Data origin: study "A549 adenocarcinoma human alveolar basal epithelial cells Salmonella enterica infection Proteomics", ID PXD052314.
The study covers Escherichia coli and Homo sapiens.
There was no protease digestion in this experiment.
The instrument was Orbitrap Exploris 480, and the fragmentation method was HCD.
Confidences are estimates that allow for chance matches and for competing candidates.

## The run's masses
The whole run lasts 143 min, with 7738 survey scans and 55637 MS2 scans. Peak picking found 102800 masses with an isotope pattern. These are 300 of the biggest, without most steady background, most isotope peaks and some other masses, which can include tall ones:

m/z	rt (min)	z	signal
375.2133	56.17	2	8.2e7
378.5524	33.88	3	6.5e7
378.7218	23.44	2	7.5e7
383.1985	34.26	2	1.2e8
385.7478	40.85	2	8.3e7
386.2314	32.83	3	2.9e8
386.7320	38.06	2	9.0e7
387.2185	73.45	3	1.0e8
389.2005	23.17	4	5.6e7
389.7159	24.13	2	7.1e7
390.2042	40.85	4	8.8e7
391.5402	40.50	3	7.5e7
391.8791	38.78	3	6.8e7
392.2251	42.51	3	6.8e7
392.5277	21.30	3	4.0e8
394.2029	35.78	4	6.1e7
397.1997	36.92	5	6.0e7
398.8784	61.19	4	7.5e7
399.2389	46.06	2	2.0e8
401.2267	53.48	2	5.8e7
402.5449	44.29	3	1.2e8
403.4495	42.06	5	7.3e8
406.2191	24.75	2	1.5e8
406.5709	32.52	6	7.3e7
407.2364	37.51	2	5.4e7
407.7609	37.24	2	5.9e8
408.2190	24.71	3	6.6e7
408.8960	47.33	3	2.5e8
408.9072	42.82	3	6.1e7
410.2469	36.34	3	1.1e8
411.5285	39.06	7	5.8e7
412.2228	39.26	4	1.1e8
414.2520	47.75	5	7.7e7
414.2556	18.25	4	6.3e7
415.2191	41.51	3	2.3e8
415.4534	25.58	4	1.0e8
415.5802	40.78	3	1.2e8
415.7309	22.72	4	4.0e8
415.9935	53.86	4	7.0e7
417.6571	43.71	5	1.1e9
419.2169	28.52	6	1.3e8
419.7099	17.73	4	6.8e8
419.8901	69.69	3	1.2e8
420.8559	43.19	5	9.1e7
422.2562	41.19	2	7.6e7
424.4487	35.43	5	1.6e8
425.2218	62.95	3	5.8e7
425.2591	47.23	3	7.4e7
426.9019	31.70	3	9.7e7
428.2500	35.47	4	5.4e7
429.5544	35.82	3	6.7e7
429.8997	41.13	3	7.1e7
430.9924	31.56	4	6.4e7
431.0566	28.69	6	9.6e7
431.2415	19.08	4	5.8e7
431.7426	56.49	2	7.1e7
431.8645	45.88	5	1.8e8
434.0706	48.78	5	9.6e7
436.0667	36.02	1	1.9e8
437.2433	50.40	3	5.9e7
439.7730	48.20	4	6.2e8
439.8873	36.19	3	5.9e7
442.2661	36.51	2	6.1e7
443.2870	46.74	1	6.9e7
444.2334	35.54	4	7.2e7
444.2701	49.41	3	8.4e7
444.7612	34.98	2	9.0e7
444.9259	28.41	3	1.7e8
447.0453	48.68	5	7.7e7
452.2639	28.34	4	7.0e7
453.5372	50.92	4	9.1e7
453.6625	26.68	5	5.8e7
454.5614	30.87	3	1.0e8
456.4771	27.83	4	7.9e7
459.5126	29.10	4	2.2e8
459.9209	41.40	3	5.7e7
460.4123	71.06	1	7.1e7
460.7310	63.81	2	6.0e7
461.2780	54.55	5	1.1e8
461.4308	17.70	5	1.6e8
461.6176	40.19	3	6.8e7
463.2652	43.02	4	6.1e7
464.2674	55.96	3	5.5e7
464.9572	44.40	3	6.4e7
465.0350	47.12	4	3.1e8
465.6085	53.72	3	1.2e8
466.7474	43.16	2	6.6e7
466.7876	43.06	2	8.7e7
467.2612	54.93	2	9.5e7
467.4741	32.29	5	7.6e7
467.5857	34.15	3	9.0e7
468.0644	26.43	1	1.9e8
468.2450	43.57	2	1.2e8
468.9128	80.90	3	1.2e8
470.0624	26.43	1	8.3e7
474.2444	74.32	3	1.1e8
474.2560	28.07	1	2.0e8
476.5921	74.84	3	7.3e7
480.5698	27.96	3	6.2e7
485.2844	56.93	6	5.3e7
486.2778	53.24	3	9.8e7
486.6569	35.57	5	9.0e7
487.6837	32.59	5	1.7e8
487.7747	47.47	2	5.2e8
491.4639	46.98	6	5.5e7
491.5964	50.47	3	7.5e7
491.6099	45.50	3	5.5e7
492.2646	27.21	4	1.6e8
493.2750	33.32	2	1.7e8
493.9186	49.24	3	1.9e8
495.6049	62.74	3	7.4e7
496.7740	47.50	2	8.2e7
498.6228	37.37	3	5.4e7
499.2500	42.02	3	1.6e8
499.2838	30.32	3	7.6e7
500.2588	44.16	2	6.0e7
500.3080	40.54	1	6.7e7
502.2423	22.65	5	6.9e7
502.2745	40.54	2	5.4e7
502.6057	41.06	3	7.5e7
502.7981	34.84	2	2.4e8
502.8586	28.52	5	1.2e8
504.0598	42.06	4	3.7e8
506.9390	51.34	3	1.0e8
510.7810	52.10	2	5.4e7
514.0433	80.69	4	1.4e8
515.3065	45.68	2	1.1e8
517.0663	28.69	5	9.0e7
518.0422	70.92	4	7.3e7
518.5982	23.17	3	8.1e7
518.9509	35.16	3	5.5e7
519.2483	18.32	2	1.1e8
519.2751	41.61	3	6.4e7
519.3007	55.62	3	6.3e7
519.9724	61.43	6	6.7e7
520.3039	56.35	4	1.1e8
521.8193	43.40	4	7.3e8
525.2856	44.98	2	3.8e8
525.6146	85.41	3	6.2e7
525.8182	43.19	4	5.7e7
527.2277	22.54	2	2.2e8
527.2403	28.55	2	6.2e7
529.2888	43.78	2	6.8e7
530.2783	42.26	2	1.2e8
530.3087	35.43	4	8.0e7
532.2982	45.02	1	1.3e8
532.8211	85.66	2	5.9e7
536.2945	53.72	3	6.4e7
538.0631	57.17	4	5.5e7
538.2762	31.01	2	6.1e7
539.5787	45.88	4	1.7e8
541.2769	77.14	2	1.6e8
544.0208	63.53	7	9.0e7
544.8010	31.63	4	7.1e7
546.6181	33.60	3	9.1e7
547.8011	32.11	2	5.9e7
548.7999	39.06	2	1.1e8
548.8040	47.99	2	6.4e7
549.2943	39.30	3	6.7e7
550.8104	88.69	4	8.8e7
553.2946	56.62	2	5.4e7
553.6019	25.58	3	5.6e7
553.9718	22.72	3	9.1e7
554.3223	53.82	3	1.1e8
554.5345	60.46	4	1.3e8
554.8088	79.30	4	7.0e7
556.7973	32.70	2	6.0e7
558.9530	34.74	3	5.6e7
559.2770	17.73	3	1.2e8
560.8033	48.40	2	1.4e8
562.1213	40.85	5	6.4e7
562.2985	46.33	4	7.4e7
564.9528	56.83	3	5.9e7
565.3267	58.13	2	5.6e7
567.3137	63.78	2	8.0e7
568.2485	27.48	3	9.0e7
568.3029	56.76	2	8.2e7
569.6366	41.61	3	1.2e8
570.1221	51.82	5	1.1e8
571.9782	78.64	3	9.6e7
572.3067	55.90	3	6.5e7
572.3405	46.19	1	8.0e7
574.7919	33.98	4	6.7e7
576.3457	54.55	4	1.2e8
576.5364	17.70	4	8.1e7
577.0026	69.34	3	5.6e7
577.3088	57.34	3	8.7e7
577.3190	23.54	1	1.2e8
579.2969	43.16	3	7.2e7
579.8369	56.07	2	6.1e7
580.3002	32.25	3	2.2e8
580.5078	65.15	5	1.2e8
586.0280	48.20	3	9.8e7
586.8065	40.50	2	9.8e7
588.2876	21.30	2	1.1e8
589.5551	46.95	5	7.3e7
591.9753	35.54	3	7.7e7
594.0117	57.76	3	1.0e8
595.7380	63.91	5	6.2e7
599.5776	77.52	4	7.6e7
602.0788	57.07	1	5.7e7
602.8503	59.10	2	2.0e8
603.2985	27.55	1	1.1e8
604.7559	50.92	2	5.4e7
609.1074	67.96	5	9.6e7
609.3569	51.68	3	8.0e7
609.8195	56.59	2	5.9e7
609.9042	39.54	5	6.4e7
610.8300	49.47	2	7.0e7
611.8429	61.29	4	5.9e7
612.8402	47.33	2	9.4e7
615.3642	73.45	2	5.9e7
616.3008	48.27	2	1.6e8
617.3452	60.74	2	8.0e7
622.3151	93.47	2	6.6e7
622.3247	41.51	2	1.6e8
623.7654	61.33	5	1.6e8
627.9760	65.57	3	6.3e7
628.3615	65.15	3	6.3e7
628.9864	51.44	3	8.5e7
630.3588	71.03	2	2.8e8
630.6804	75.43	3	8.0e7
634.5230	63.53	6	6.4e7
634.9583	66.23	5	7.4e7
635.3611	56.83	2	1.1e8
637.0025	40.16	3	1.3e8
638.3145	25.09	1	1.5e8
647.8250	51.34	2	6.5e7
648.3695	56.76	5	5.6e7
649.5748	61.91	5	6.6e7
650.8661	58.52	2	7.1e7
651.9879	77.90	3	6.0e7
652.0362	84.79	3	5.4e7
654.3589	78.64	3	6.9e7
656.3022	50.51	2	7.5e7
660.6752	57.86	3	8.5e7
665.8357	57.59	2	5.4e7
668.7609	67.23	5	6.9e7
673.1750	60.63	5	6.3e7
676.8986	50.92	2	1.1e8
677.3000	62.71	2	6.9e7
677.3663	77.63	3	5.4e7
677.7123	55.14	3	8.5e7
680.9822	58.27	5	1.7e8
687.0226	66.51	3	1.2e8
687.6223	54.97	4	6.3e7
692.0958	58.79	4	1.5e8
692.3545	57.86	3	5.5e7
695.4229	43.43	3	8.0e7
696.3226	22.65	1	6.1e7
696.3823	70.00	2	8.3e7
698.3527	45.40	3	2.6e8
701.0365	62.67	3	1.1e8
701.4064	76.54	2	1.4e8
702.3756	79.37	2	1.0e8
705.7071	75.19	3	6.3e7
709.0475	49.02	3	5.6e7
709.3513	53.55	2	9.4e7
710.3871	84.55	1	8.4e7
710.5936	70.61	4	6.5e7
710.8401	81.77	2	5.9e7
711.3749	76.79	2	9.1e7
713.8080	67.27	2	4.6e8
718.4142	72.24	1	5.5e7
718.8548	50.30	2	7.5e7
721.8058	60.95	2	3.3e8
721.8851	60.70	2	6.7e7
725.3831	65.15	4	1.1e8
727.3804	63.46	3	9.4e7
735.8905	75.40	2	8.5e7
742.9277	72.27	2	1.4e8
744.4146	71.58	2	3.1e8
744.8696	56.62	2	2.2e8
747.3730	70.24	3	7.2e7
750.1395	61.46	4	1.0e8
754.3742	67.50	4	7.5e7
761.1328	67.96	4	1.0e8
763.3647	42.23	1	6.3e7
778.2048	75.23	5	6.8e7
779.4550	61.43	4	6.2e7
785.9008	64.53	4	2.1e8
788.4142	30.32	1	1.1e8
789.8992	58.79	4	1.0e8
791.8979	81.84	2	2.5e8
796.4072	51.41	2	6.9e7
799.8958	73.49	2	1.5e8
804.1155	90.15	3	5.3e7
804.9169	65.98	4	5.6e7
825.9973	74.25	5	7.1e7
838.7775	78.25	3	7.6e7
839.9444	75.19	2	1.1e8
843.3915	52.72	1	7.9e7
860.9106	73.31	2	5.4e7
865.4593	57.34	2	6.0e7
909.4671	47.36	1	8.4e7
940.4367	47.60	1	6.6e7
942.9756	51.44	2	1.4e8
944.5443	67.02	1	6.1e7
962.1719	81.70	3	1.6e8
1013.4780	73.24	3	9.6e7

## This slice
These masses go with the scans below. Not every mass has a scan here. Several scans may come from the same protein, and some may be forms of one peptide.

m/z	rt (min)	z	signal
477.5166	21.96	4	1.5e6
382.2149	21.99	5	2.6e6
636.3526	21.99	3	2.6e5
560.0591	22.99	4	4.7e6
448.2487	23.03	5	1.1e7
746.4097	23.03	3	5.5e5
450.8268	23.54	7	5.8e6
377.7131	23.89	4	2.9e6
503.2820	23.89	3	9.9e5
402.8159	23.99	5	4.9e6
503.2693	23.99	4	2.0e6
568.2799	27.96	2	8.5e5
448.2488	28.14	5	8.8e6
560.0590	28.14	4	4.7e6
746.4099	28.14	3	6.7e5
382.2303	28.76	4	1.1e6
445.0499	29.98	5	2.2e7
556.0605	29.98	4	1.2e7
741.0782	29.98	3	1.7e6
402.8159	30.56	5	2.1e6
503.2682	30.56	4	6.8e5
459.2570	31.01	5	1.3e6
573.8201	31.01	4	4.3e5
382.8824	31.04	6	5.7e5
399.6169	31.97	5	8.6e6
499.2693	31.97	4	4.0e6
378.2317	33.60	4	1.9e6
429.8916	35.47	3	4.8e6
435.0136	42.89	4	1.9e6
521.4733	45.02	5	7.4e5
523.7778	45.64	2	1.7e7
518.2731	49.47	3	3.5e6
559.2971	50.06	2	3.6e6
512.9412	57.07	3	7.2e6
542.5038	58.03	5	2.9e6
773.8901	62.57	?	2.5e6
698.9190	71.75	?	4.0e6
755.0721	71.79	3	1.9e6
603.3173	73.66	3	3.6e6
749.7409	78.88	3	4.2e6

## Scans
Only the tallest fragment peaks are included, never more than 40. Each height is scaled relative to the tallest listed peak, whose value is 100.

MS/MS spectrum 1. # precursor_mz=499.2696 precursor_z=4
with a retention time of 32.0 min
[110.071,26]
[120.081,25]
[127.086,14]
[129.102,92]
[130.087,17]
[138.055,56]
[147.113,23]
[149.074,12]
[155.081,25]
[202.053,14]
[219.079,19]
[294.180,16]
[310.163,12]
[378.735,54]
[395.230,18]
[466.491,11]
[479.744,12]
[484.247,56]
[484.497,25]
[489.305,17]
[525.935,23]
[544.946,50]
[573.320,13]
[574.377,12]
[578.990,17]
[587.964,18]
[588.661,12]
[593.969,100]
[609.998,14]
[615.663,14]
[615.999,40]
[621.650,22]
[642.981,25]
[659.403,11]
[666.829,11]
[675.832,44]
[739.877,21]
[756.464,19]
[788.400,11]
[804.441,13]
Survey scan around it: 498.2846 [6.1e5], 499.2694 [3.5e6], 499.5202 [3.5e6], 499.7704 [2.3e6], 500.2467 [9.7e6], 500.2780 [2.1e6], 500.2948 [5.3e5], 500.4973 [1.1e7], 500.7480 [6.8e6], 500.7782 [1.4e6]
Ranked matches:
* MQKDSEKNMSIKKLWK (confidence 0.60)
Protein: 26S proteasome regulatory subunit 8 (PSMC5, P62195), if the peptide is right
Identified fragments:
y1-H2O	129.102
y1-NH3	130.087
y1	147.113
y4	574.377
y14^3+	578.990

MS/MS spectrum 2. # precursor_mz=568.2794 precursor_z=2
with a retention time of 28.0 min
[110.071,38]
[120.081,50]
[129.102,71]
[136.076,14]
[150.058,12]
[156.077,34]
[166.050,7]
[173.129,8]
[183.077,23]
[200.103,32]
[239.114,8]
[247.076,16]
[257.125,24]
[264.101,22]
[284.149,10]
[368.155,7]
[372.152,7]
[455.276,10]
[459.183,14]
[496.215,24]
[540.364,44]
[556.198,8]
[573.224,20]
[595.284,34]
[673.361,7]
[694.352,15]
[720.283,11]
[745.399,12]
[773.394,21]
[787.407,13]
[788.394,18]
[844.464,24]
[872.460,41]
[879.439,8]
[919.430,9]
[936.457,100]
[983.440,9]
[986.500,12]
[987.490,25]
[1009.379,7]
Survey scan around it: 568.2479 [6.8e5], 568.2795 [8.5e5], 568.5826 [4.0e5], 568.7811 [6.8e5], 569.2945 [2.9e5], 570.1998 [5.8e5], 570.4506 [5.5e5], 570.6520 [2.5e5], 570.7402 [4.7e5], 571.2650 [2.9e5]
Ranked matches: unknown
Seems to contain ions of: TEHQVVSSDFNSDTH/3 at m/z 568.25, with y1 156.077, y2 257.125, b3 368.155, y3 372.152, y4 459.183, b4 496.215, y5 573.224, b5 595.284, b6 694.352, b9 983.440, y9 1009.379

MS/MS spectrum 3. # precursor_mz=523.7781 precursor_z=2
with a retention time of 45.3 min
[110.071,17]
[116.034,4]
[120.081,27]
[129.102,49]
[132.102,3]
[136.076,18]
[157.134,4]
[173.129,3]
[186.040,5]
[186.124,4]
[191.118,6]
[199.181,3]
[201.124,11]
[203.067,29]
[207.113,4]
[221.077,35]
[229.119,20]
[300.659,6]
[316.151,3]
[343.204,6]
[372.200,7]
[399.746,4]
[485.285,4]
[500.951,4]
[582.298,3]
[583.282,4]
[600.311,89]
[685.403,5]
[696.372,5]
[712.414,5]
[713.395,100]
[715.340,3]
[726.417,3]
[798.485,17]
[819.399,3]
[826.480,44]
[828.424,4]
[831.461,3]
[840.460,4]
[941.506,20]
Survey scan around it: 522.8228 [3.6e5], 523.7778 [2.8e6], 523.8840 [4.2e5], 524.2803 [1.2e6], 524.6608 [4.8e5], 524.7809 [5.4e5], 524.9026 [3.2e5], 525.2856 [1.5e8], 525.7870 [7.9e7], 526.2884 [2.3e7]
Ranked matches:
* TNRIDILDS (confidence 0.99)
Protein: 26S proteasome regulatory subunit 8 (PSMC5, P62195)
Identified fragments:
int(ID-CO)	201.124
y2-H2O	203.067
y2	221.077
int(ID)	229.119
b5^2+	300.659
y3-H2O	316.151
b3	372.200
b4	485.285
b5-H2O	582.298
b5-NH3	583.282
b5	600.311
a6	685.403
b6-NH3	696.372
b6	713.395
a7	798.485
b7	826.480
y7	831.461
b8	941.506

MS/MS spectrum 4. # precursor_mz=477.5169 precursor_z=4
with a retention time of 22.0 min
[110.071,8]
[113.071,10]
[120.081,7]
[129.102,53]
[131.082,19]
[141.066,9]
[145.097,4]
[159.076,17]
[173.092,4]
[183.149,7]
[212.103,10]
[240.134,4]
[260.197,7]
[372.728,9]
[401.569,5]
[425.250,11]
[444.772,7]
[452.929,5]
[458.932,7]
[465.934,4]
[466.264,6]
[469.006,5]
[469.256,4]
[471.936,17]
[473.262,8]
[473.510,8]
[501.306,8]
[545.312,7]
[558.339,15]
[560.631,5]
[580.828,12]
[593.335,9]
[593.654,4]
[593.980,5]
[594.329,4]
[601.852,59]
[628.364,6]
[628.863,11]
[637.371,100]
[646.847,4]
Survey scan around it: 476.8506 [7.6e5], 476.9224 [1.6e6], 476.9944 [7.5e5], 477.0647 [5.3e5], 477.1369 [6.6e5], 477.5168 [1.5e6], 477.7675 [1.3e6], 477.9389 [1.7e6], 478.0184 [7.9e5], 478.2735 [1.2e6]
Ranked matches:
* KVMQKDSEKNMSIKKL (confidence 0.90)
Protein: 26S proteasome regulatory subunit 8 (PSMC5, P62195)
Identified fragments:
y2	260.197
b4-H2O	469.256
p-NH3^4+	473.262
p-NH3^4+ M+1	473.510
y14^3+	560.631
y10-NH3^2+	580.828
y15^3+	593.654
y11^2+	646.847

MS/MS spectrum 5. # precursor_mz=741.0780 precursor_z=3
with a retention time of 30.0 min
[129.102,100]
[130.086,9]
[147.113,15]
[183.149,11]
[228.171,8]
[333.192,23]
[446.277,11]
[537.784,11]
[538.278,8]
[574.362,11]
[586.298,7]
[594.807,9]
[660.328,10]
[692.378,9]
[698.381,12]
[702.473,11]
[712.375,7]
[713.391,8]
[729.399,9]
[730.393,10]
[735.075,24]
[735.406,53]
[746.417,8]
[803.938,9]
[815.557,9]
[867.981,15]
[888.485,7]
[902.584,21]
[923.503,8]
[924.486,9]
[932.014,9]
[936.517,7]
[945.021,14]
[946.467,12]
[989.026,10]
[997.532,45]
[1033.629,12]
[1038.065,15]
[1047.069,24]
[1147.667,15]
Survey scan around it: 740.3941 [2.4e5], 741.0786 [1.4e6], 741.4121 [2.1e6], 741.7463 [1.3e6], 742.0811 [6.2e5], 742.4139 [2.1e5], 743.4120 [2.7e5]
Ranked matches:
* KVMQKDSEKNMSIKKLWK (confidence 0.99)
Protein: 26S proteasome regulatory subunit 8 (PSMC5, P62195)
Identified fragments:
y1-H2O	129.102
y1-NH3	130.086
y1	147.113
b2	228.171
y2	333.192
y3	446.277
b9^2+	537.784
b10-NH3^2+	586.298
b10^2+	594.807
b11^2+	660.328
y17^3+	698.381
y5	702.473
b6-H2O	712.375
b6	730.393
p-H2O^3+	735.075
p-NH3^3+	735.406
y12^2+	746.417
y13^2+	803.938
y6	815.557
y14^2+	867.981
b15^2+	888.485
y7	902.584
y15-NH3^2+	923.503
y15^2+	932.014
b16-NH3^2+	936.517
b16^2+	945.021
b8	946.467
y16-NH3^2+	989.026
y16^2+	997.532
y8	1033.629
b17^2+	1038.065
y17^2+	1047.069
y9	1147.667

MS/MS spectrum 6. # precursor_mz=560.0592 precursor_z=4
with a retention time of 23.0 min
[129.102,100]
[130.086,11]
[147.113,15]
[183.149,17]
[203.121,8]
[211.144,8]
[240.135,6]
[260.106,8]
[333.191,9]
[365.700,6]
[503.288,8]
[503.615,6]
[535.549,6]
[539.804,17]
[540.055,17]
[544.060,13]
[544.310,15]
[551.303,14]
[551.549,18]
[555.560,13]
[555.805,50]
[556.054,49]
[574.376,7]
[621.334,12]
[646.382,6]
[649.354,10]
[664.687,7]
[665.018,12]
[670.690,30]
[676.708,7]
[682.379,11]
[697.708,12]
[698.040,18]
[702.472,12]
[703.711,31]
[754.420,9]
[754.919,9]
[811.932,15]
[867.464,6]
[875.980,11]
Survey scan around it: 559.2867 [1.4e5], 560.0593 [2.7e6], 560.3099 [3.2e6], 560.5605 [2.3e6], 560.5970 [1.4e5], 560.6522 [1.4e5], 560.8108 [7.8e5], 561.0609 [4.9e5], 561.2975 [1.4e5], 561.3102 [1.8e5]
Relative to scan 5, the neutral mass is about 16.00 Da heavier. Recurring here: scan 5's y1, y2 and y5. Shifted by that mass, divided by the ion's charge: that scan's y12^2+ to 754.420, y13^2+ to 811.932, y14^2+ to 875.980, y17^3+ to 703.711.
Ranked matches:
* KVMQKDSEKNM[+15.9949]SIKKLWK (confidence 0.99)
Protein: 26S proteasome regulatory subunit 8 (PSMC5, P62195)
Identified fragments:
y1-H2O	129.102
y1-NH3	130.086
y1	147.113
b2-NH3	211.144
int(MQ)	260.106
y2	333.191
b6^2+	365.700
p-CH4SO^4+	544.060
p-CH4SO^4+ M+1	544.310
p-H2O^4+	555.560
p-NH3^4+	555.805
p-NH3^4+ M+1	556.054
y4	574.376
y10^2+	646.382
y16^3+	670.690
b17^3+	697.708
b17^3+ M+1	698.040
y5	702.472
y17^3+	703.711
y12^2+	754.420
y12^2+ M+1	754.919
y13^2+	811.932
y14-NH3^2+	867.464
y14^2+	875.980

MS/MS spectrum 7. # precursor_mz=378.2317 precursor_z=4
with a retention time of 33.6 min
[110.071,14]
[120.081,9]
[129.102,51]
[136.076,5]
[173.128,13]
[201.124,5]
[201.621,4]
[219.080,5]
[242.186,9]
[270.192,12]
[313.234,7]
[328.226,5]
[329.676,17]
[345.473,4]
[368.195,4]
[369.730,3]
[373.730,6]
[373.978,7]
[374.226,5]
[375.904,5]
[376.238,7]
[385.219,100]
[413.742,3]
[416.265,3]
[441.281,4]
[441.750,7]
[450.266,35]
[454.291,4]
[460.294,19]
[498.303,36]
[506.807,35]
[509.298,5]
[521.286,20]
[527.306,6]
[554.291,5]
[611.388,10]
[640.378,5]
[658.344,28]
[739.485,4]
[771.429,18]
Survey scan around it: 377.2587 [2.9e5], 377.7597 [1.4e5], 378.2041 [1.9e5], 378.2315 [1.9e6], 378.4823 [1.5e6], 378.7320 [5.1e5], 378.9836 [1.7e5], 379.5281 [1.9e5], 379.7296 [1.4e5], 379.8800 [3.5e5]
Ranked matches:
* RLDILKIHSRKM (confidence 0.99)
Protein: 26S proteasome regulatory subunit 8 (PSMC5, P62195)
Identified fragments:
imm. H	110.071
int(LK)	242.186
b2	270.192
y5^2+	329.676
b3-NH3	368.195
p-H2O^4+	373.730
p-NH3^4+	373.978
p-NH3^4+ M+1	374.226
y9^3+	375.904
b3	385.219
y7-NH3^2+	441.750
y7^2+	450.266
b11^3+	454.291
b4	498.303
y8^2+	506.807
int(HSRK)	509.298
y4	521.286
b5	611.388
y5	658.344
b6	739.485
y6	771.429

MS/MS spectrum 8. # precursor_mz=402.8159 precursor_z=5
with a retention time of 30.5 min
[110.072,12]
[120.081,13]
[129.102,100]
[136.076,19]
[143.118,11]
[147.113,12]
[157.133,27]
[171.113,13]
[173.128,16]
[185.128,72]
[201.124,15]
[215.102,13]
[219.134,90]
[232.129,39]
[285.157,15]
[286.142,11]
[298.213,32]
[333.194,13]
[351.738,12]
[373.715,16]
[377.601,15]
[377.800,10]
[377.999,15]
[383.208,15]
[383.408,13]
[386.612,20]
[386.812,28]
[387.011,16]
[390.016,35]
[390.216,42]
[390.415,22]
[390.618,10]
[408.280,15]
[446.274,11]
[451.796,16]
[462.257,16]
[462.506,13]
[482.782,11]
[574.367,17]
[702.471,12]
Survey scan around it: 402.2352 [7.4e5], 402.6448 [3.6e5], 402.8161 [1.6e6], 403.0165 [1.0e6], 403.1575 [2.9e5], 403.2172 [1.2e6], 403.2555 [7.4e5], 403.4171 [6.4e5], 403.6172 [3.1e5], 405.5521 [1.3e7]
Relative to scan 6, the neutral mass is about 227.16 Da lighter. Shared peaks include that scan's y1, y2, y4 and y5.
Ranked matches:
* MQKDSEKNM[+15.9949]SIKKLWK (confidence 0.55)
* M[+15.9949]QKDSEKNMSIKKLWK (confidence 0.30)
Protein: 26S proteasome regulatory subunit 8 (PSMC5, P62195)
Identified fragments under the best match:
y1-H2O	129.102
y1	147.113
y2	333.194
y5^2+	351.738
p-CH4SO^5+	390.016
p-CH4SO^5+ M+1	390.216
p-CH4SO^5+ M+2	390.415
p-CH4SO^5+ M+3	390.618
y6^2+	408.280
y3	446.274
y7^2+	451.796
y4	574.367
y5	702.471

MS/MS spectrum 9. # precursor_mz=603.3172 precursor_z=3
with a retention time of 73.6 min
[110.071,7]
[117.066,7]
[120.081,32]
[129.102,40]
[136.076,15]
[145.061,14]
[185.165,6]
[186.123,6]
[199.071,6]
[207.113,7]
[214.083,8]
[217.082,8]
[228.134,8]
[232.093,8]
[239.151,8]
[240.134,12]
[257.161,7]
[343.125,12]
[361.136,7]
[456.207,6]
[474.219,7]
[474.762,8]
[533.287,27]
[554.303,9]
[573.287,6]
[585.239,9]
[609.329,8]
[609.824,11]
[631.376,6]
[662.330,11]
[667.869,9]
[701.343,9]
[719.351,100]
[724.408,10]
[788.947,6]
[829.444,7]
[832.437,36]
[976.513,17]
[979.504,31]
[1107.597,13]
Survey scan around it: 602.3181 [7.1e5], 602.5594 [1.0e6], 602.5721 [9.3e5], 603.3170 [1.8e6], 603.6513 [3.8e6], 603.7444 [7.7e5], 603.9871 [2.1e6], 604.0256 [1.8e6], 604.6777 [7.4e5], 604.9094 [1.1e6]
Ranked matches:
* SGSELVQKFIGEGARMV (confidence 0.99)
Protein: 26S proteasome regulatory subunit 8 (PSMC5, P62195)
Identified fragments:
a2	117.066
imm. F	120.081
b2	145.061
int(SE-H2O)	199.071
b3-H2O	214.083
int(SE)	217.082
int(VQ)	228.134
b3	232.093
int(QK)	257.161
b4-H2O	343.125
b4	361.136
b5-H2O	456.207
b5	474.219
y5	533.287
y10^2+	554.303
b6	573.287
y11-H2O^2+	609.329
y11-NH3^2+	609.824
y6	662.330
y12^2+	667.869
b7	701.343
y7	719.351
y13^2+	724.408
b8	829.444
y8	832.437
b9	976.513
y9	979.504
y10	1107.597

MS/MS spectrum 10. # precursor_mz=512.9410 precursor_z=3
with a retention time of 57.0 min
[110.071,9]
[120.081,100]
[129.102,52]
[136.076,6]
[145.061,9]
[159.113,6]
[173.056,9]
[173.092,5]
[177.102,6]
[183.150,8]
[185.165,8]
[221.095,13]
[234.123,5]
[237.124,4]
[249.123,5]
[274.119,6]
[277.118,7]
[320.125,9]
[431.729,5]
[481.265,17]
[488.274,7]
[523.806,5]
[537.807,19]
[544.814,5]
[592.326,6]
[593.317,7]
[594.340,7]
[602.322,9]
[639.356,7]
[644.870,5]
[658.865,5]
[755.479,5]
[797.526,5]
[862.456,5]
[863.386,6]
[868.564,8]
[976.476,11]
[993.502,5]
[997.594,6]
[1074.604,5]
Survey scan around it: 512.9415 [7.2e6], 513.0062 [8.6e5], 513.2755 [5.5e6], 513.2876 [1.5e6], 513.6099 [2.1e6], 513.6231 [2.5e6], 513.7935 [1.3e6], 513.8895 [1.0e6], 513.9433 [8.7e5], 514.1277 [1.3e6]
Ranked matches:
* DGFEATKNIKVIMA (confidence 0.90)
Protein: 26S proteasome regulatory subunit 8 (PSMC5, P62195)
Identified fragments:
imm. F	120.081
a2	145.061
b2	173.056
int(AT)	173.092
y2	221.095
int(FE-CO)	249.123
int(FE)	277.118
b3	320.125
b11-H2O^2+	593.317
b11^2+	602.322
b12^2+	658.865
b8	863.386
b9	976.476

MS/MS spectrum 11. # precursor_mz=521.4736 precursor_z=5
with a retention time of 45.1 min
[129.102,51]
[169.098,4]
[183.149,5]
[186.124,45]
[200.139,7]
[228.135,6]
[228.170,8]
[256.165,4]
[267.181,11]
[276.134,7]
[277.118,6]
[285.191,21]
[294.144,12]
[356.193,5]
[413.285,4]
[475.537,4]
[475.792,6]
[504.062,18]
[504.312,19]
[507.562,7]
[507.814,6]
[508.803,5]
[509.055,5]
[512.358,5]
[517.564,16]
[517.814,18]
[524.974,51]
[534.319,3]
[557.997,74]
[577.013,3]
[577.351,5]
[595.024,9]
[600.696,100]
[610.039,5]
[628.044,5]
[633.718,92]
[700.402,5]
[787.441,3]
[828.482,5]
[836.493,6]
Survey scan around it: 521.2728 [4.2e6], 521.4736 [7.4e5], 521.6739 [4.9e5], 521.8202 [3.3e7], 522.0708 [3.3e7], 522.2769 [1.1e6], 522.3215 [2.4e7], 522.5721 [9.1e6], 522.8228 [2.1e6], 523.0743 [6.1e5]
Ranked matches: no peptide assigned

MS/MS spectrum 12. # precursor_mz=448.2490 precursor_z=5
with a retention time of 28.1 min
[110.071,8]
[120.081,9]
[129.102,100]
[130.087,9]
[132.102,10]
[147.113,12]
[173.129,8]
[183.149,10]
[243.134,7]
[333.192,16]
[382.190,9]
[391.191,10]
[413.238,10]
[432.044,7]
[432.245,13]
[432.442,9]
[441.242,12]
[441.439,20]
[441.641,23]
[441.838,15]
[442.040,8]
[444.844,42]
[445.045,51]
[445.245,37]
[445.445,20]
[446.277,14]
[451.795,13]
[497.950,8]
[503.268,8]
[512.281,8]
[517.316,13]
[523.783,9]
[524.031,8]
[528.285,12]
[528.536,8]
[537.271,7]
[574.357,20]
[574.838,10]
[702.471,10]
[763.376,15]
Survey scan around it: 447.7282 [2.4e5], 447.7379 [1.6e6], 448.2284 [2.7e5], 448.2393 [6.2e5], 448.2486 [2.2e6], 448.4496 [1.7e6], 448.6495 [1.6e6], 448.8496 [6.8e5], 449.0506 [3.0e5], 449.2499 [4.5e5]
Same neutral mass as scan 6, at another charge, but 5 min later. A modification may sit on another residue here, which would move the fragments between the two sites. Shared peaks include scan 6's y1, y2 and y5.
Ranked matches:
* KVM[+15.9949]QKDSEKNMSIKKLWK (confidence 0.85)
Protein: 26S proteasome regulatory subunit 8 (PSMC5, P62195)
Identified fragments:
y1-H2O	129.102
y1-NH3	130.087
y1	147.113
b4-H2O^2+	243.134
y2	333.192
p-NH3^5+	444.844
p-NH3^5+ M+1	445.045
p-NH3^5+ M+2	445.245
p-NH3^5+ M+3	445.445
y3	446.277
y7^2+	451.795
y12^3+	497.950
b4	503.268
y8^2+	517.316
b9-NH3^2+	537.271
y5	702.471

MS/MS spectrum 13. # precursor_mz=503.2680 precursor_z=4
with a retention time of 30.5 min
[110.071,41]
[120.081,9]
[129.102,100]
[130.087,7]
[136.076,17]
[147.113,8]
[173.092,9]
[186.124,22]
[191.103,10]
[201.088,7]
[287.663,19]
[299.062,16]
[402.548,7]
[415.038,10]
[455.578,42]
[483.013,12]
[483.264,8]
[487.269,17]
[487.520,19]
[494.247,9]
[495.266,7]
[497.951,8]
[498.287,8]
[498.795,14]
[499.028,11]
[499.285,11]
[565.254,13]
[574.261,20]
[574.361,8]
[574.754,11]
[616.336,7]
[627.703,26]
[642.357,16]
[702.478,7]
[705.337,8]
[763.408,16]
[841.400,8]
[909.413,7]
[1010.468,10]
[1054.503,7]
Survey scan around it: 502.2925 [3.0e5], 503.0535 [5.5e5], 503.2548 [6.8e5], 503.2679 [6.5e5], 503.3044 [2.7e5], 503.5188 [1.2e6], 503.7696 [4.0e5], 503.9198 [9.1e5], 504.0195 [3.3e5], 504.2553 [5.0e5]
Ranked matches:
* MQKDSEKNM[+15.9949]SIKKLWK (confidence 0.45)
* M[+15.9949]QKDSEKNMSIKKLWK (confidence 0.15)
Protein: 26S proteasome regulatory subunit 8 (PSMC5, P62195), if the peptide is right
Identified fragments under the best match:
y1-H2O	129.102
y1-NH3	130.087
y1	147.113
p-CH4SO^4+	487.269
p-CH4SO^4+ M+1	487.520
y4	574.361
y5	702.478

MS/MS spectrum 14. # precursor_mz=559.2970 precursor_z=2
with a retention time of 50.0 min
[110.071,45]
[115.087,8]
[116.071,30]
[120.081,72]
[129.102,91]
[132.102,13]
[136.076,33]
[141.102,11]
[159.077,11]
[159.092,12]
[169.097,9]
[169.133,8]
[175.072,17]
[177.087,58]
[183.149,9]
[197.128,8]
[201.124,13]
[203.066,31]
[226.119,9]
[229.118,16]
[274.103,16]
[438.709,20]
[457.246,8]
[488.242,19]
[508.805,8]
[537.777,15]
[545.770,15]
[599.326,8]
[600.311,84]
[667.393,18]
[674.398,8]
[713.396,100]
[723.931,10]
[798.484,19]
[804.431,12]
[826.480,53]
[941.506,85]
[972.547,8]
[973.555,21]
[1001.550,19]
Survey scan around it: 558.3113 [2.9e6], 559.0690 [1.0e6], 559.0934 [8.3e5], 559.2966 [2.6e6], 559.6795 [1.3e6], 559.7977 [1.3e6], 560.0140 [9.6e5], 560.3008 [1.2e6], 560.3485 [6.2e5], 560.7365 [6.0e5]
Relative to scan 3, this peptide measures about 71.04 Da heavier. Shared peaks include that scan's b5, b6, b7 and b8.
Ranked matches:
* TNRIDILDSA (confidence 0.90)
Protein: 26S proteasome regulatory subunit 8 (PSMC5, P62195)
Identified fragments:
y2-H2O	159.077
y2	177.087
y3-H2O	274.103
b5	600.311
b6	713.396
a7	798.484
b7	826.480
b8	941.506

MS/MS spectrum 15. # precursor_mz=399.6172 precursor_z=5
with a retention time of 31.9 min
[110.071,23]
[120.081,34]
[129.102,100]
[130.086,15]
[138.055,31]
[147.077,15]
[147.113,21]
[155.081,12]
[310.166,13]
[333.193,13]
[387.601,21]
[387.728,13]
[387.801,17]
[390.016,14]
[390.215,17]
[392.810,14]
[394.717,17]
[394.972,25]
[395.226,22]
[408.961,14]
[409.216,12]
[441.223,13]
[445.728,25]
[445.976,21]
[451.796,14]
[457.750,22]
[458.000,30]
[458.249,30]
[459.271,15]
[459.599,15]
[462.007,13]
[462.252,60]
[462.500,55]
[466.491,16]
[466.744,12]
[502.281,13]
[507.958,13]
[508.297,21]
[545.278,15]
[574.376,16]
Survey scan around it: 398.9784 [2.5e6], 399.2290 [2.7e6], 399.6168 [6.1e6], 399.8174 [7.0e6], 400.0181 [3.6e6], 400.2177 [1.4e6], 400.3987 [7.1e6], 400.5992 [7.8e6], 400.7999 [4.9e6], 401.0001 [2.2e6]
Relative to scan 6, this peptide measures about 243.16 Da lighter. The peaks in common include that scan's y1, y2 and y4.
Ranked matches:
* MQKDSEKNMSIKKLWK (confidence 0.90)
Protein: 26S proteasome regulatory subunit 8 (PSMC5, P62195)
Identified fragments:
y1-H2O	129.102
y1-NH3	130.086
y1	147.113
y2	333.193
y7^2+	451.796
y4	574.376

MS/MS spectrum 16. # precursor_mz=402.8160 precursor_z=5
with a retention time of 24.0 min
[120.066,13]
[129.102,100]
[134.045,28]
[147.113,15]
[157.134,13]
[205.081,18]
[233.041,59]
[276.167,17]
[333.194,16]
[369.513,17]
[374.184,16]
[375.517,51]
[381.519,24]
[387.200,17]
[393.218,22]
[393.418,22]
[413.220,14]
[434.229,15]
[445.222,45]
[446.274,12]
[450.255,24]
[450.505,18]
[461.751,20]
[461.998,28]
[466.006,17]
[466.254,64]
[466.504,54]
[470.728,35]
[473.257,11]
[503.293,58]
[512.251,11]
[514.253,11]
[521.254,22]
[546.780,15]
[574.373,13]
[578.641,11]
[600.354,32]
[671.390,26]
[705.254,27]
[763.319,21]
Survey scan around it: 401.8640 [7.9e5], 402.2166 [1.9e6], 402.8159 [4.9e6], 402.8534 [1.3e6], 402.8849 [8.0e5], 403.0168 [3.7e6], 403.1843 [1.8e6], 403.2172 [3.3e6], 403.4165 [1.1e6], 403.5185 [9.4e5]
Relative to scan 15, the neutral mass is about 15.99 Da heavier. Recurring here: that scan's y1, y2 and y4.
Ranked matches:
* MQKDSEKNM[+15.9949]SIKKLWK (confidence 0.75)
* M[+15.9949]QKDSEKNMSIKKLWK (confidence 0.10)
Protein: 26S proteasome regulatory subunit 8 (PSMC5, P62195)
Identified fragments under the best match:
y1-H2O	129.102
y1	147.113
y2	333.194
y3	446.274
y4	574.373

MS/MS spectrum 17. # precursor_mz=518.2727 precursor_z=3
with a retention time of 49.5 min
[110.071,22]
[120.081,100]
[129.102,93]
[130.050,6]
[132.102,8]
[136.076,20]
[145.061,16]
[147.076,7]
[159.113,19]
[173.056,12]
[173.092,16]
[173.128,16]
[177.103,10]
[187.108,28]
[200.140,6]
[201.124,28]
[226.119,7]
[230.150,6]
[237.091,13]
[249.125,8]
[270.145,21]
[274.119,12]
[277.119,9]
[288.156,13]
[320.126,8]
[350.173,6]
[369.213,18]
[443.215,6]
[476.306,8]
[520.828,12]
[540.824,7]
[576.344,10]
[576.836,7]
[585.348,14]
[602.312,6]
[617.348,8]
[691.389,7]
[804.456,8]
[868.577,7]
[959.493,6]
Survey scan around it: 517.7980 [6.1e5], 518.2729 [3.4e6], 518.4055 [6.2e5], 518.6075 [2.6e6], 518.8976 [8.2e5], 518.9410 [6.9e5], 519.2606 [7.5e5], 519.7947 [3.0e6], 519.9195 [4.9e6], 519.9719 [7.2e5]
Compared with scan 10, this peptide measures about 16.00 Da heavier. Recurring here: scan 10's b2, b3 and b11^2+. Shifted by that mass: scan 10's y2 to 237.091.
Ranked matches:
* DGFEATKNIKVIM[+15.9949]A (confidence 0.90)
Protein: 26S proteasome regulatory subunit 8 (PSMC5, P62195)
Identified fragments:
imm. F	120.081
a2	145.061
b2	173.056
y2-CH4SO	173.092
y2	237.091
b3	320.126
y3	350.173
y11-CH4SO^2+	585.348
b11^2+	602.312
y11^2+	617.348
y7	804.456

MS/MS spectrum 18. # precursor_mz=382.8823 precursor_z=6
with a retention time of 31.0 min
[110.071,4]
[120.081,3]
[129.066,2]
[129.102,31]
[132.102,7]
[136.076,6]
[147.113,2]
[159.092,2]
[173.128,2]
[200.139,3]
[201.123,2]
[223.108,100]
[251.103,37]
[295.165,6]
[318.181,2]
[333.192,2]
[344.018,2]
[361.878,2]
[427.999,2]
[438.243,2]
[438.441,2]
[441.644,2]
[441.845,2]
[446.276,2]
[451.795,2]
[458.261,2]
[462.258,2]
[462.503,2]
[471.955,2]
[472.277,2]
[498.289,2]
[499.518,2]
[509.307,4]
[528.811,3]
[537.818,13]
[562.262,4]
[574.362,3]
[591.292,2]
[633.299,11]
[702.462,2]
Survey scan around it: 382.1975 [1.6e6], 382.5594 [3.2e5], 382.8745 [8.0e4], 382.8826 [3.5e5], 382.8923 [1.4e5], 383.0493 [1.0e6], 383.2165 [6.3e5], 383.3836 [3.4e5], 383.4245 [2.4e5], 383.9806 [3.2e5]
Against scan 5, this peptide measures about 71.04 Da heavier. Shared peaks include that scan's y1, y2, y3 and y5.
Ranked matches:
* AKVMQKDSEKNMSIKKLWK (confidence 0.90)
Protein: 26S proteasome regulatory subunit 8 (PSMC5, P62195)
Identified fragments:
y1-H2O	129.102
y1	147.113
imm. W	159.092
b2	200.139
y2	333.192
y3	446.276
y7^2+	451.795
y5	702.462

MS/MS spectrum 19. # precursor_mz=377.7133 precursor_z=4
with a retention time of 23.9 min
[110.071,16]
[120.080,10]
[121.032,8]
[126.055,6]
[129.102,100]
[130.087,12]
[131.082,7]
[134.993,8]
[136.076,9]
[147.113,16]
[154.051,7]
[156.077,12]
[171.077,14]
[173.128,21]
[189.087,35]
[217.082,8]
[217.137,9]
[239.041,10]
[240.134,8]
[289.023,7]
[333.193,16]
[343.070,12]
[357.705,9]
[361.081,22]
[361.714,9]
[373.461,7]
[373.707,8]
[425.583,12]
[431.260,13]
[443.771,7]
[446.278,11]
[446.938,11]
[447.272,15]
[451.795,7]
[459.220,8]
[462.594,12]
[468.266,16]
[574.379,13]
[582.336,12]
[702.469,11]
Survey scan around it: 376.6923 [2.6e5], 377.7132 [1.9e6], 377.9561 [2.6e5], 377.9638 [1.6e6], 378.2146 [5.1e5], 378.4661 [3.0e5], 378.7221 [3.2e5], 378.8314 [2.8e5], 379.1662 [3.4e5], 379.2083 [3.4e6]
Against scan 6, this peptide measures about 729.38 Da lighter. The peaks in common include scan 6's y1, y2, y4 and y5.
Ranked matches:
* SEKNM[+15.9949]SIKKLWK (confidence 0.99)
Protein: 26S proteasome regulatory subunit 8 (PSMC5, P62195)
Identified fragments:
y1-H2O	129.102
y1-NH3	130.087
y1	147.113
a2	189.087
b2	217.082
y2	333.193
p-CH4SO^4+	361.714
p-NH3^4+	373.461
y10^3+	431.260
y3	446.278
y7^2+	451.795
b4	459.220
y4	574.379
y9^2+	582.336
y5	702.469

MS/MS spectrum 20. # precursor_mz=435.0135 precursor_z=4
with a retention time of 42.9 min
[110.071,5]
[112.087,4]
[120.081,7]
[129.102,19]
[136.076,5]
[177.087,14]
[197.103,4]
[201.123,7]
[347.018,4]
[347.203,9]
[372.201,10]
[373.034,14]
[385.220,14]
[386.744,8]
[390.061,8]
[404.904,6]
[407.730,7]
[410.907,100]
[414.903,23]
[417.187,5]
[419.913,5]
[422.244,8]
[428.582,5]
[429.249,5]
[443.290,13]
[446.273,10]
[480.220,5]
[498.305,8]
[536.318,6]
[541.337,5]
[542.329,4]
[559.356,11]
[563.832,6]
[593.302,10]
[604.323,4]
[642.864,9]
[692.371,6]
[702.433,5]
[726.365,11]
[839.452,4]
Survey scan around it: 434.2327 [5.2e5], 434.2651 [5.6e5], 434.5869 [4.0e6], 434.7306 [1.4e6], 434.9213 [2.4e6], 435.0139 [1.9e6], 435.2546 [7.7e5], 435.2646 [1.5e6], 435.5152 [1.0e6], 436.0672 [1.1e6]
Compared with scan 7, the neutral mass is about 227.13 Da heavier. Shared peaks include that scan's b3 and b4. Shifted by that mass, divided by the ion's charge: that scan's y7^2+ to 563.832 (y9^2+ here).
Ranked matches:
* RLDILKIHSRKMNL (confidence 0.60)
Protein: 26S proteasome regulatory subunit 8 (PSMC5, P62195), if the peptide is right
Identified fragments:
imm. H	110.071
imm. R-NH3	112.087
b3	385.220
b4	498.305
y9^2+	563.832

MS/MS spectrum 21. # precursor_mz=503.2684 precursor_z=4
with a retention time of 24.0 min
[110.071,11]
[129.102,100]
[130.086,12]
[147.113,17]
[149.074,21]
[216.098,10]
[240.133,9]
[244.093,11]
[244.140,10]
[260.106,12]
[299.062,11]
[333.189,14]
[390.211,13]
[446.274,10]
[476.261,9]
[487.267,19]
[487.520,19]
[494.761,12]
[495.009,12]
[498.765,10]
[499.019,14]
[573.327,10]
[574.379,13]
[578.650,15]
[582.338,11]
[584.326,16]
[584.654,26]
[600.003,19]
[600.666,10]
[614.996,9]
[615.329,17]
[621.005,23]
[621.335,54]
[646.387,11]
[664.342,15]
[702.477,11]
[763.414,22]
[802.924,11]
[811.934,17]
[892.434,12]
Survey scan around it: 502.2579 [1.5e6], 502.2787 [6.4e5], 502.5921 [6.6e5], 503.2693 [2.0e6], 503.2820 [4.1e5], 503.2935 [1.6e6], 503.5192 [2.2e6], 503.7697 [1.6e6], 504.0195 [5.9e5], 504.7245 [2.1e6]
Compared with scan 15, this peptide measures about 15.99 Da heavier. The peaks in common include that scan's y1, y2 and y4.
Ranked matches:
* MQKDSEKNM[+15.9949]SIKKLWK (confidence 0.99)
Protein: 26S proteasome regulatory subunit 8 (PSMC5, P62195)
Identified fragments:
y1-H2O	129.102
y1-NH3	130.086
y1	147.113
b2	260.106
y2	333.189
y3	446.274
p-H2O^4+	498.765
p-NH3^4+	499.019
y9-H2O^2+	573.327
y4	574.379
y9^2+	582.338
y14^3+	584.326
y10^2+	646.387
y5	702.477
y13-H2O^2+	802.924
y13^2+	811.934

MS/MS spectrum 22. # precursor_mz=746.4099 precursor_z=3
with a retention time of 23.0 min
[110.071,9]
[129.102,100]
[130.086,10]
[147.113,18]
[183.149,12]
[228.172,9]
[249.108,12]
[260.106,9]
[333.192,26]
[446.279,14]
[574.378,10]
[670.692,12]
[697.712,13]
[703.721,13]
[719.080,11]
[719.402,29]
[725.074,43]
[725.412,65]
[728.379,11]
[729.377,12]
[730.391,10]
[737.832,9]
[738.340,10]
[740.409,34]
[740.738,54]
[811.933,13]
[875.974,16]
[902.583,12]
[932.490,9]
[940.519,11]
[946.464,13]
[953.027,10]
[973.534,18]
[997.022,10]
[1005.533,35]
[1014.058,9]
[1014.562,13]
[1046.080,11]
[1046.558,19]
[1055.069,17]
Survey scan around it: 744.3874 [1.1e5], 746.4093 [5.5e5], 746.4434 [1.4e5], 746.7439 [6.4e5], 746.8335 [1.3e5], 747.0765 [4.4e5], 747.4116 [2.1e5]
Same neutral mass as scan 6, at another charge and at about the same time. The peaks in common include scan 6's y1, y2, y4, y13^2+, y14^2+ and y16^3+.
Ranked matches:
* KVMQKDSEKNM[+15.9949]SIKKLWK (confidence 0.99)
Protein: 26S proteasome regulatory subunit 8 (PSMC5, P62195)
Identified fragments:
y1-H2O	129.102
y1-NH3	130.086
y1	147.113
b2	228.172
int(MQ)	260.106
y2	333.192
y3	446.279
y4	574.378
y16^3+	670.692
p-CH4SO^3+	725.074
p-CH4SO^3+ M+1	725.412
b6	730.391
p-H2O^3+	740.409
p-NH3^3+	740.738
y13^2+	811.933
y14^2+	875.974
y7	902.583
b8	946.464
b16^2+	953.027
y16-CH4SO^2+	973.534
y16-NH3^2+	997.022
y16^2+	1005.533
y17-NH3^2+	1046.558
y17^2+	1055.069

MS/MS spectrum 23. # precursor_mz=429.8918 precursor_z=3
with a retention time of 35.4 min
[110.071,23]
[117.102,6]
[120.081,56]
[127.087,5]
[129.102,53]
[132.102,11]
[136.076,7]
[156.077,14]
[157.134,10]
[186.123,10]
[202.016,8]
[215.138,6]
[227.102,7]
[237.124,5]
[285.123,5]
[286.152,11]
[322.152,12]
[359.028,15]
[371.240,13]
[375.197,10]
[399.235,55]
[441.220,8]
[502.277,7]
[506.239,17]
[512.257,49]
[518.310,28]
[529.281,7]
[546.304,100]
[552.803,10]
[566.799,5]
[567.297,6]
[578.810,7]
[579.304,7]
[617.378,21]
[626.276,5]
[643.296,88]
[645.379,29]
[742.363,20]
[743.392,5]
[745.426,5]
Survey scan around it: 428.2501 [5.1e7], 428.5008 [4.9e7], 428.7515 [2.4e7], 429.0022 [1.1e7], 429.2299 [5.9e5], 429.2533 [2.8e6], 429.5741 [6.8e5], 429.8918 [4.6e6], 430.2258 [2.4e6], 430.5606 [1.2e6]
Ranked matches:
* RELFVMAREH (confidence 0.99)
Protein: 26S proteasome regulatory subunit 8 (PSMC5, P62195)
Identified fragments:
imm. H	110.071
imm. F	120.081
y1	156.077
y2	285.123
b2	286.152
y5^2+	322.152
a3	371.240
b3	399.235
y3	441.220
b8^2+	502.277
y4	512.257
a4	518.310
b4-NH3	529.281
b4	546.304
b9^2+	566.799
b9^2+ M+1	567.297
y5-NH3	626.276
y5	643.296
y6	742.363

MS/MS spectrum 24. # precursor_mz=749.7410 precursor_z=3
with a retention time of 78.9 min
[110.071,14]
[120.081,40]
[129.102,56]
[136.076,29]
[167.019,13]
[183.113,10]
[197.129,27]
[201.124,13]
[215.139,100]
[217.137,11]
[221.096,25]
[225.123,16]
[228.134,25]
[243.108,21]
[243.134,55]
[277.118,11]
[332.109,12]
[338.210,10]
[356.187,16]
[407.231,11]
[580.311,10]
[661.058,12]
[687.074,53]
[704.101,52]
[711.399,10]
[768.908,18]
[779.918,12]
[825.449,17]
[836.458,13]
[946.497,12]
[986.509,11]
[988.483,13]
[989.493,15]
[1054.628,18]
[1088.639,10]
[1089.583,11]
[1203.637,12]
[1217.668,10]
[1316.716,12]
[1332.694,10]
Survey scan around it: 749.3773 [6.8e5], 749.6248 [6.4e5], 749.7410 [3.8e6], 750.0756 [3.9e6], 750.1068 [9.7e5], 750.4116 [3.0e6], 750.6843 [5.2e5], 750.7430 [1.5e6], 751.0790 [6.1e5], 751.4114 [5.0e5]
Ranked matches:
* ELLNQLDGFEATKNIKVIMA (confidence 0.90)
Protein: 26S proteasome regulatory subunit 8 (PSMC5, P62195)
Identified fragments:
imm. F	120.081
a2	215.139
y2	221.096
b2-H2O	225.123
b2	243.134
b3-H2O	338.210
b5-H2O	580.311
b6	711.399
y14^2+	768.908
y15^2+	825.449
y17^2+	946.497
y10	1088.639
y11	1217.668

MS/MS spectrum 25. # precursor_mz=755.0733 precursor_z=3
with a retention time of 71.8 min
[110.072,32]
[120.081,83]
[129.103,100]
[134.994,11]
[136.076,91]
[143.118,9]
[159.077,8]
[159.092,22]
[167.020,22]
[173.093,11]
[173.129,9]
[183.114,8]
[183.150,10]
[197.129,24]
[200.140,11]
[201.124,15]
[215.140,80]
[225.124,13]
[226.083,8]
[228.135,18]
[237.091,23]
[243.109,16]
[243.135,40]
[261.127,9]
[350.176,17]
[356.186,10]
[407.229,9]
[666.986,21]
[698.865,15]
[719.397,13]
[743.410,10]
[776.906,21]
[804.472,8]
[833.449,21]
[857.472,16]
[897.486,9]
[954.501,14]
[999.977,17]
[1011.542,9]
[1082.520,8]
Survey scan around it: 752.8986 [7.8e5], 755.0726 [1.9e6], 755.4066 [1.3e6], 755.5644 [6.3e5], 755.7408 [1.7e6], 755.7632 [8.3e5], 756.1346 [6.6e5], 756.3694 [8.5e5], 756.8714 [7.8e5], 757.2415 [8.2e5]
Relative to scan 24, the neutral mass is about 16.00 Da heavier. The peaks in common include that scan's b2. Moved by the same mass, divided by the ion's charge: scan 24's y2 to 237.091, y14^2+ to 776.906, y15^2+ to 833.449, y17^2+ to 954.501.
Ranked matches:
* ELLNQLDGFEATKNIKVIM[+15.9949]A (confidence 0.90)
Protein: 26S proteasome regulatory subunit 8 (PSMC5, P62195)
Identified fragments:
imm. F	120.081
y2-CH4SO	173.093
a2	215.140
b2-H2O	225.124
y2	237.091
b2	243.135
y3	350.176
y13^2+	719.397
y14^2+	776.906
y7	804.472
y15^2+	833.449
y16^2+	897.486
y17^2+	954.501

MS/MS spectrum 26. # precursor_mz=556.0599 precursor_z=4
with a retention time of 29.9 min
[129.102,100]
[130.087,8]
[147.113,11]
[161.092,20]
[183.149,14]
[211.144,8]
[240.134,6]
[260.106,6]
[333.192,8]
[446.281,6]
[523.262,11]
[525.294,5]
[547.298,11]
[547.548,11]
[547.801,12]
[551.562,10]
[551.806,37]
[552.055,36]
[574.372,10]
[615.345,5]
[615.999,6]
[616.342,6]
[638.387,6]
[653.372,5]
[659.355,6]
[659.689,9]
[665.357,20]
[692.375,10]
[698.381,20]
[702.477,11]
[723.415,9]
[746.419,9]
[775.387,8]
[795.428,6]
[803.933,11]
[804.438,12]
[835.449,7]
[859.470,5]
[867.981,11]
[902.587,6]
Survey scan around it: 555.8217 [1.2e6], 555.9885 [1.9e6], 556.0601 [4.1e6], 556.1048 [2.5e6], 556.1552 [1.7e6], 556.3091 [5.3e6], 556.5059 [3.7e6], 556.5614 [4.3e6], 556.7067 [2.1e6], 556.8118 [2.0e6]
The same neutral mass as scan 5, in a different charge state and at about the same time. Shared peaks include that scan's y2, y3, y5, y7, y12^2+, y13^2+, y14^2+ and y17^3+.
Ranked matches:
* KVMQKDSEKNMSIKKLWK (confidence 0.99)
Protein: 26S proteasome regulatory subunit 8 (PSMC5, P62195)
Identified fragments:
y1-H2O	129.102
y1-NH3	130.087
y1	147.113
b2-NH3	211.144
int(MQ)	260.106
y2	333.192
y3	446.281
p-H2O^4+	551.562
p-NH3^4+	551.806
p-NH3^4+ M+1	552.055
y4	574.372
y10^2+	638.387
y16^3+	665.357
b17^3+	692.375
y17^3+	698.381
y5	702.477
y12^2+	746.419
y13-NH3^2+	795.428
y13^2+	803.933
y13^2+ M+1	804.438
y14-NH3^2+	859.470
y14^2+	867.981
y7	902.587

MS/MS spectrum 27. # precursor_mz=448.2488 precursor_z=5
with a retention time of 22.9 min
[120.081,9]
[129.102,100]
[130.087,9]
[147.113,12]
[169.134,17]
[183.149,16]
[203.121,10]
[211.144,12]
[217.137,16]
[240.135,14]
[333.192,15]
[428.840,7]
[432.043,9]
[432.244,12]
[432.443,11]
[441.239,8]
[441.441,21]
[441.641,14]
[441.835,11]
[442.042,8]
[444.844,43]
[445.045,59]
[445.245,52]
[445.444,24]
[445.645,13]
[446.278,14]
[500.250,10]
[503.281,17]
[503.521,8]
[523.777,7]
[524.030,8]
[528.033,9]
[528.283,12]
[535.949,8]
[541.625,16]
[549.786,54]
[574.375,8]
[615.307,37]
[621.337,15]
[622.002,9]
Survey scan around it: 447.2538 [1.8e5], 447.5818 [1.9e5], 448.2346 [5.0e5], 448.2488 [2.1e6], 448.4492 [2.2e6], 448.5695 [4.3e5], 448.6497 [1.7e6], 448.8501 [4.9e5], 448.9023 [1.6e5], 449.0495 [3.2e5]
The same neutral mass as scan 6, at another charge and at about the same time. Recurring here: scan 6's y1, y2 and y4.
Ranked matches:
* KVMQKDSEKNM[+15.9949]SIKKLWK (confidence 0.65)
* KVM[+15.9949]QKDSEKNMSIKKLWK (confidence 0.20)
Protein: 26S proteasome regulatory subunit 8 (PSMC5, P62195)
Identified fragments under the best match:
y1-H2O	129.102
y1-NH3	130.087
y1	147.113
b2-NH3	211.144
y2	333.192
p-NH3^5+	444.844
p-NH3^5+ M+1	445.045
p-NH3^5+ M+2	445.245
p-NH3^5+ M+3	445.444
y3	446.278
y12^3+	503.281
y13^3+	541.625
y4	574.375

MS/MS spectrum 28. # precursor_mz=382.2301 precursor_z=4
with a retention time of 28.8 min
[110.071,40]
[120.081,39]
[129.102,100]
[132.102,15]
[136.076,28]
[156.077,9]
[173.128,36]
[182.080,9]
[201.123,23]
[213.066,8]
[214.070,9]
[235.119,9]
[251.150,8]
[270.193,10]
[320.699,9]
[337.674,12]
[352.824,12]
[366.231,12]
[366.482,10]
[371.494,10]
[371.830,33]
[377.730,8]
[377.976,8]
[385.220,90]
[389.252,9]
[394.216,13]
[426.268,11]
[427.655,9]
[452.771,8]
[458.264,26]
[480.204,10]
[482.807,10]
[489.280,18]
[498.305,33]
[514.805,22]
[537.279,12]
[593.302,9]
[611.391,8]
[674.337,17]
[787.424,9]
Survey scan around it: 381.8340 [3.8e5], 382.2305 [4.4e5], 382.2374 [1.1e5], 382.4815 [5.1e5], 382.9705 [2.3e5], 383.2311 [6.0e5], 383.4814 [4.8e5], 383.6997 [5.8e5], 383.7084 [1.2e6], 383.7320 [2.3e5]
Relative to scan 7, the neutral mass is about 15.99 Da heavier. Recurring here: that scan's b2, b3, b4 and b5. Moved by the same mass, divided by the ion's charge: scan 7's y4 to 537.279, y5 to 674.337, y5^2+ to 337.674, y6 to 787.424, y7^2+ to 458.264.
Ranked matches:
* RLDILKIHSRKM[+15.9949] (confidence 0.99)
Protein: 26S proteasome regulatory subunit 8 (PSMC5, P62195)
Identified fragments:
imm. H	110.071
b2	270.193
y5^2+	337.674
p-CH4SO^4+	366.231
p-CH4SO^4+ M+1	366.482
p-H2O^4+	377.730
p-NH3^4+	377.976
b3	385.220
y6^2+	394.216
y7-CH4SO^2+	426.268
y7^2+	458.264
y8-CH4SO^2+	482.807
b4	498.305
y8^2+	514.805
y4	537.279
b5	611.391
y5	674.337
y6	787.424

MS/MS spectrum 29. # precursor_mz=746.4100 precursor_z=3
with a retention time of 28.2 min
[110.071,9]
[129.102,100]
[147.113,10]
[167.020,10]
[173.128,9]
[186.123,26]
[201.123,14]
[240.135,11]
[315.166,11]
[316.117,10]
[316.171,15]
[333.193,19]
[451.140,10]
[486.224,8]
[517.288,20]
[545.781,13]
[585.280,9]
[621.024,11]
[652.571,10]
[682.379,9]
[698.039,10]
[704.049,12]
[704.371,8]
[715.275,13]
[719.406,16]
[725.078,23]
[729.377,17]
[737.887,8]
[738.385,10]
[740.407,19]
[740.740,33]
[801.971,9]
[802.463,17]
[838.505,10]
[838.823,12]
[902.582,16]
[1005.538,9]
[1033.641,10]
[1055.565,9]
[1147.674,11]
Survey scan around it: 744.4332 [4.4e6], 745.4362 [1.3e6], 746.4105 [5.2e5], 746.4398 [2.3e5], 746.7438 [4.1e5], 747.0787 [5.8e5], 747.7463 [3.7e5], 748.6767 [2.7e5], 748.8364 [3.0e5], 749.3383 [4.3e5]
The same precursor as scan 22, but 5 min later. A modification may sit on another residue here, which would move the fragments between the two sites. Recurring here: that scan's y1, y2, y7 and y16^2+.
Ranked matches:
* KVM[+15.9949]QKDSEKNMSIKKLWK (confidence 0.90)
Protein: 26S proteasome regulatory subunit 8 (PSMC5, P62195)
Identified fragments:
y1-H2O	129.102
y1	147.113
y2-NH3	316.171
y2	333.193
b9^2+	545.781
p-CH4SO^3+	725.078
p-H2O^3+	740.407
p-NH3^3+	740.740
y7	902.582
y16^2+	1005.538
y8	1033.641
y9	1147.674

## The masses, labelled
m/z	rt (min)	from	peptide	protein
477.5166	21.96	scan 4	KVMQKDSEKNMSIKKL	PSMC5
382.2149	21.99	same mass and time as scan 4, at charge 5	KVMQKDSEKNMSIKKL	PSMC5
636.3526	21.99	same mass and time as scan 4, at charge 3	KVMQKDSEKNMSIKKL	PSMC5
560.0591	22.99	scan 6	KVMQKDSEKNM[+15.9949]SIKKLWK	PSMC5
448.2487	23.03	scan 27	KVMQKDSEKNM[+15.9949]SIKKLWK (site uncertain)	PSMC5
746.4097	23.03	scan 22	KVMQKDSEKNM[+15.9949]SIKKLWK	PSMC5
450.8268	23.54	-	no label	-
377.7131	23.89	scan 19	SEKNM[+15.9949]SIKKLWK	PSMC5
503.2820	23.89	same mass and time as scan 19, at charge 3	SEKNM[+15.9949]SIKKLWK	PSMC5
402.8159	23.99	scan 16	MQKDSEKNM[+15.9949]SIKKLWK (site uncertain)	PSMC5
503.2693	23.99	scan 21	MQKDSEKNM[+15.9949]SIKKLWK	PSMC5
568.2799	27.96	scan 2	no label	-
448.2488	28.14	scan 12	KVM[+15.9949]QKDSEKNMSIKKLWK	PSMC5
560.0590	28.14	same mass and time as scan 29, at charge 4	KVM[+15.9949]QKDSEKNMSIKKLWK	PSMC5
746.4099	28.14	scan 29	KVM[+15.9949]QKDSEKNMSIKKLWK	PSMC5
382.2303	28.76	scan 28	RLDILKIHSRKM[+15.9949]	PSMC5
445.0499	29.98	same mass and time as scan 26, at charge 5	KVMQKDSEKNMSIKKLWK	PSMC5
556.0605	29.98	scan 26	KVMQKDSEKNMSIKKLWK	PSMC5
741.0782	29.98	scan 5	KVMQKDSEKNMSIKKLWK	PSMC5
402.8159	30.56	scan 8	MQKDSEKNM[+15.9949]SIKKLWK (site uncertain)	PSMC5
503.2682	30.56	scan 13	MQKDSEKNM[+15.9949]SIKKLWK (only a guess)	PSMC5, if the peptide is right
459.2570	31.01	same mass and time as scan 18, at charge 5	AKVMQKDSEKNMSIKKLWK	PSMC5
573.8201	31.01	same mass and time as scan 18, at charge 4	AKVMQKDSEKNMSIKKLWK	PSMC5
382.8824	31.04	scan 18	AKVMQKDSEKNMSIKKLWK	PSMC5
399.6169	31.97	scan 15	MQKDSEKNMSIKKLWK	PSMC5
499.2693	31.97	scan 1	MQKDSEKNMSIKKLWK (uncertain)	PSMC5, if the peptide is right
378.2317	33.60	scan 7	RLDILKIHSRKM	PSMC5
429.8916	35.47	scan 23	RELFVMAREH	PSMC5
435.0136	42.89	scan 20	RLDILKIHSRKMNL (uncertain)	PSMC5, if the peptide is right
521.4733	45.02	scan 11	no label	-
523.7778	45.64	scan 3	TNRIDILDS	PSMC5
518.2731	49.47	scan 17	DGFEATKNIKVIM[+15.9949]A	PSMC5
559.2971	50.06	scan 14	TNRIDILDSA	PSMC5
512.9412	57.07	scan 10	DGFEATKNIKVIMA	PSMC5
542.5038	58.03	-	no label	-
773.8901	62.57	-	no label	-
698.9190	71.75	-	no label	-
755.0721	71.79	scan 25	ELLNQLDGFEATKNIKVIM[+15.9949]A	PSMC5
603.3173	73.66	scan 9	SGSELVQKFIGEGARMV	PSMC5
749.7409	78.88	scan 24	ELLNQLDGFEATKNIKVIMA	PSMC5

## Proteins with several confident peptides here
- Scans 3, 4, 5, 6, 7, 8, 9, 10, 12, 14, 15, 16, 17, 18, 19, 21, 22, 23, 24, 25, 26, 27, 28 and 29: 12 peptides of 26S proteasome regulatory subunit 8 (PSMC5, P62195). These scans cover residues 215-241, 275-304, 325-336 and 388-406 of its 406 residues. Scans 1, 13 and 20 may belong here too.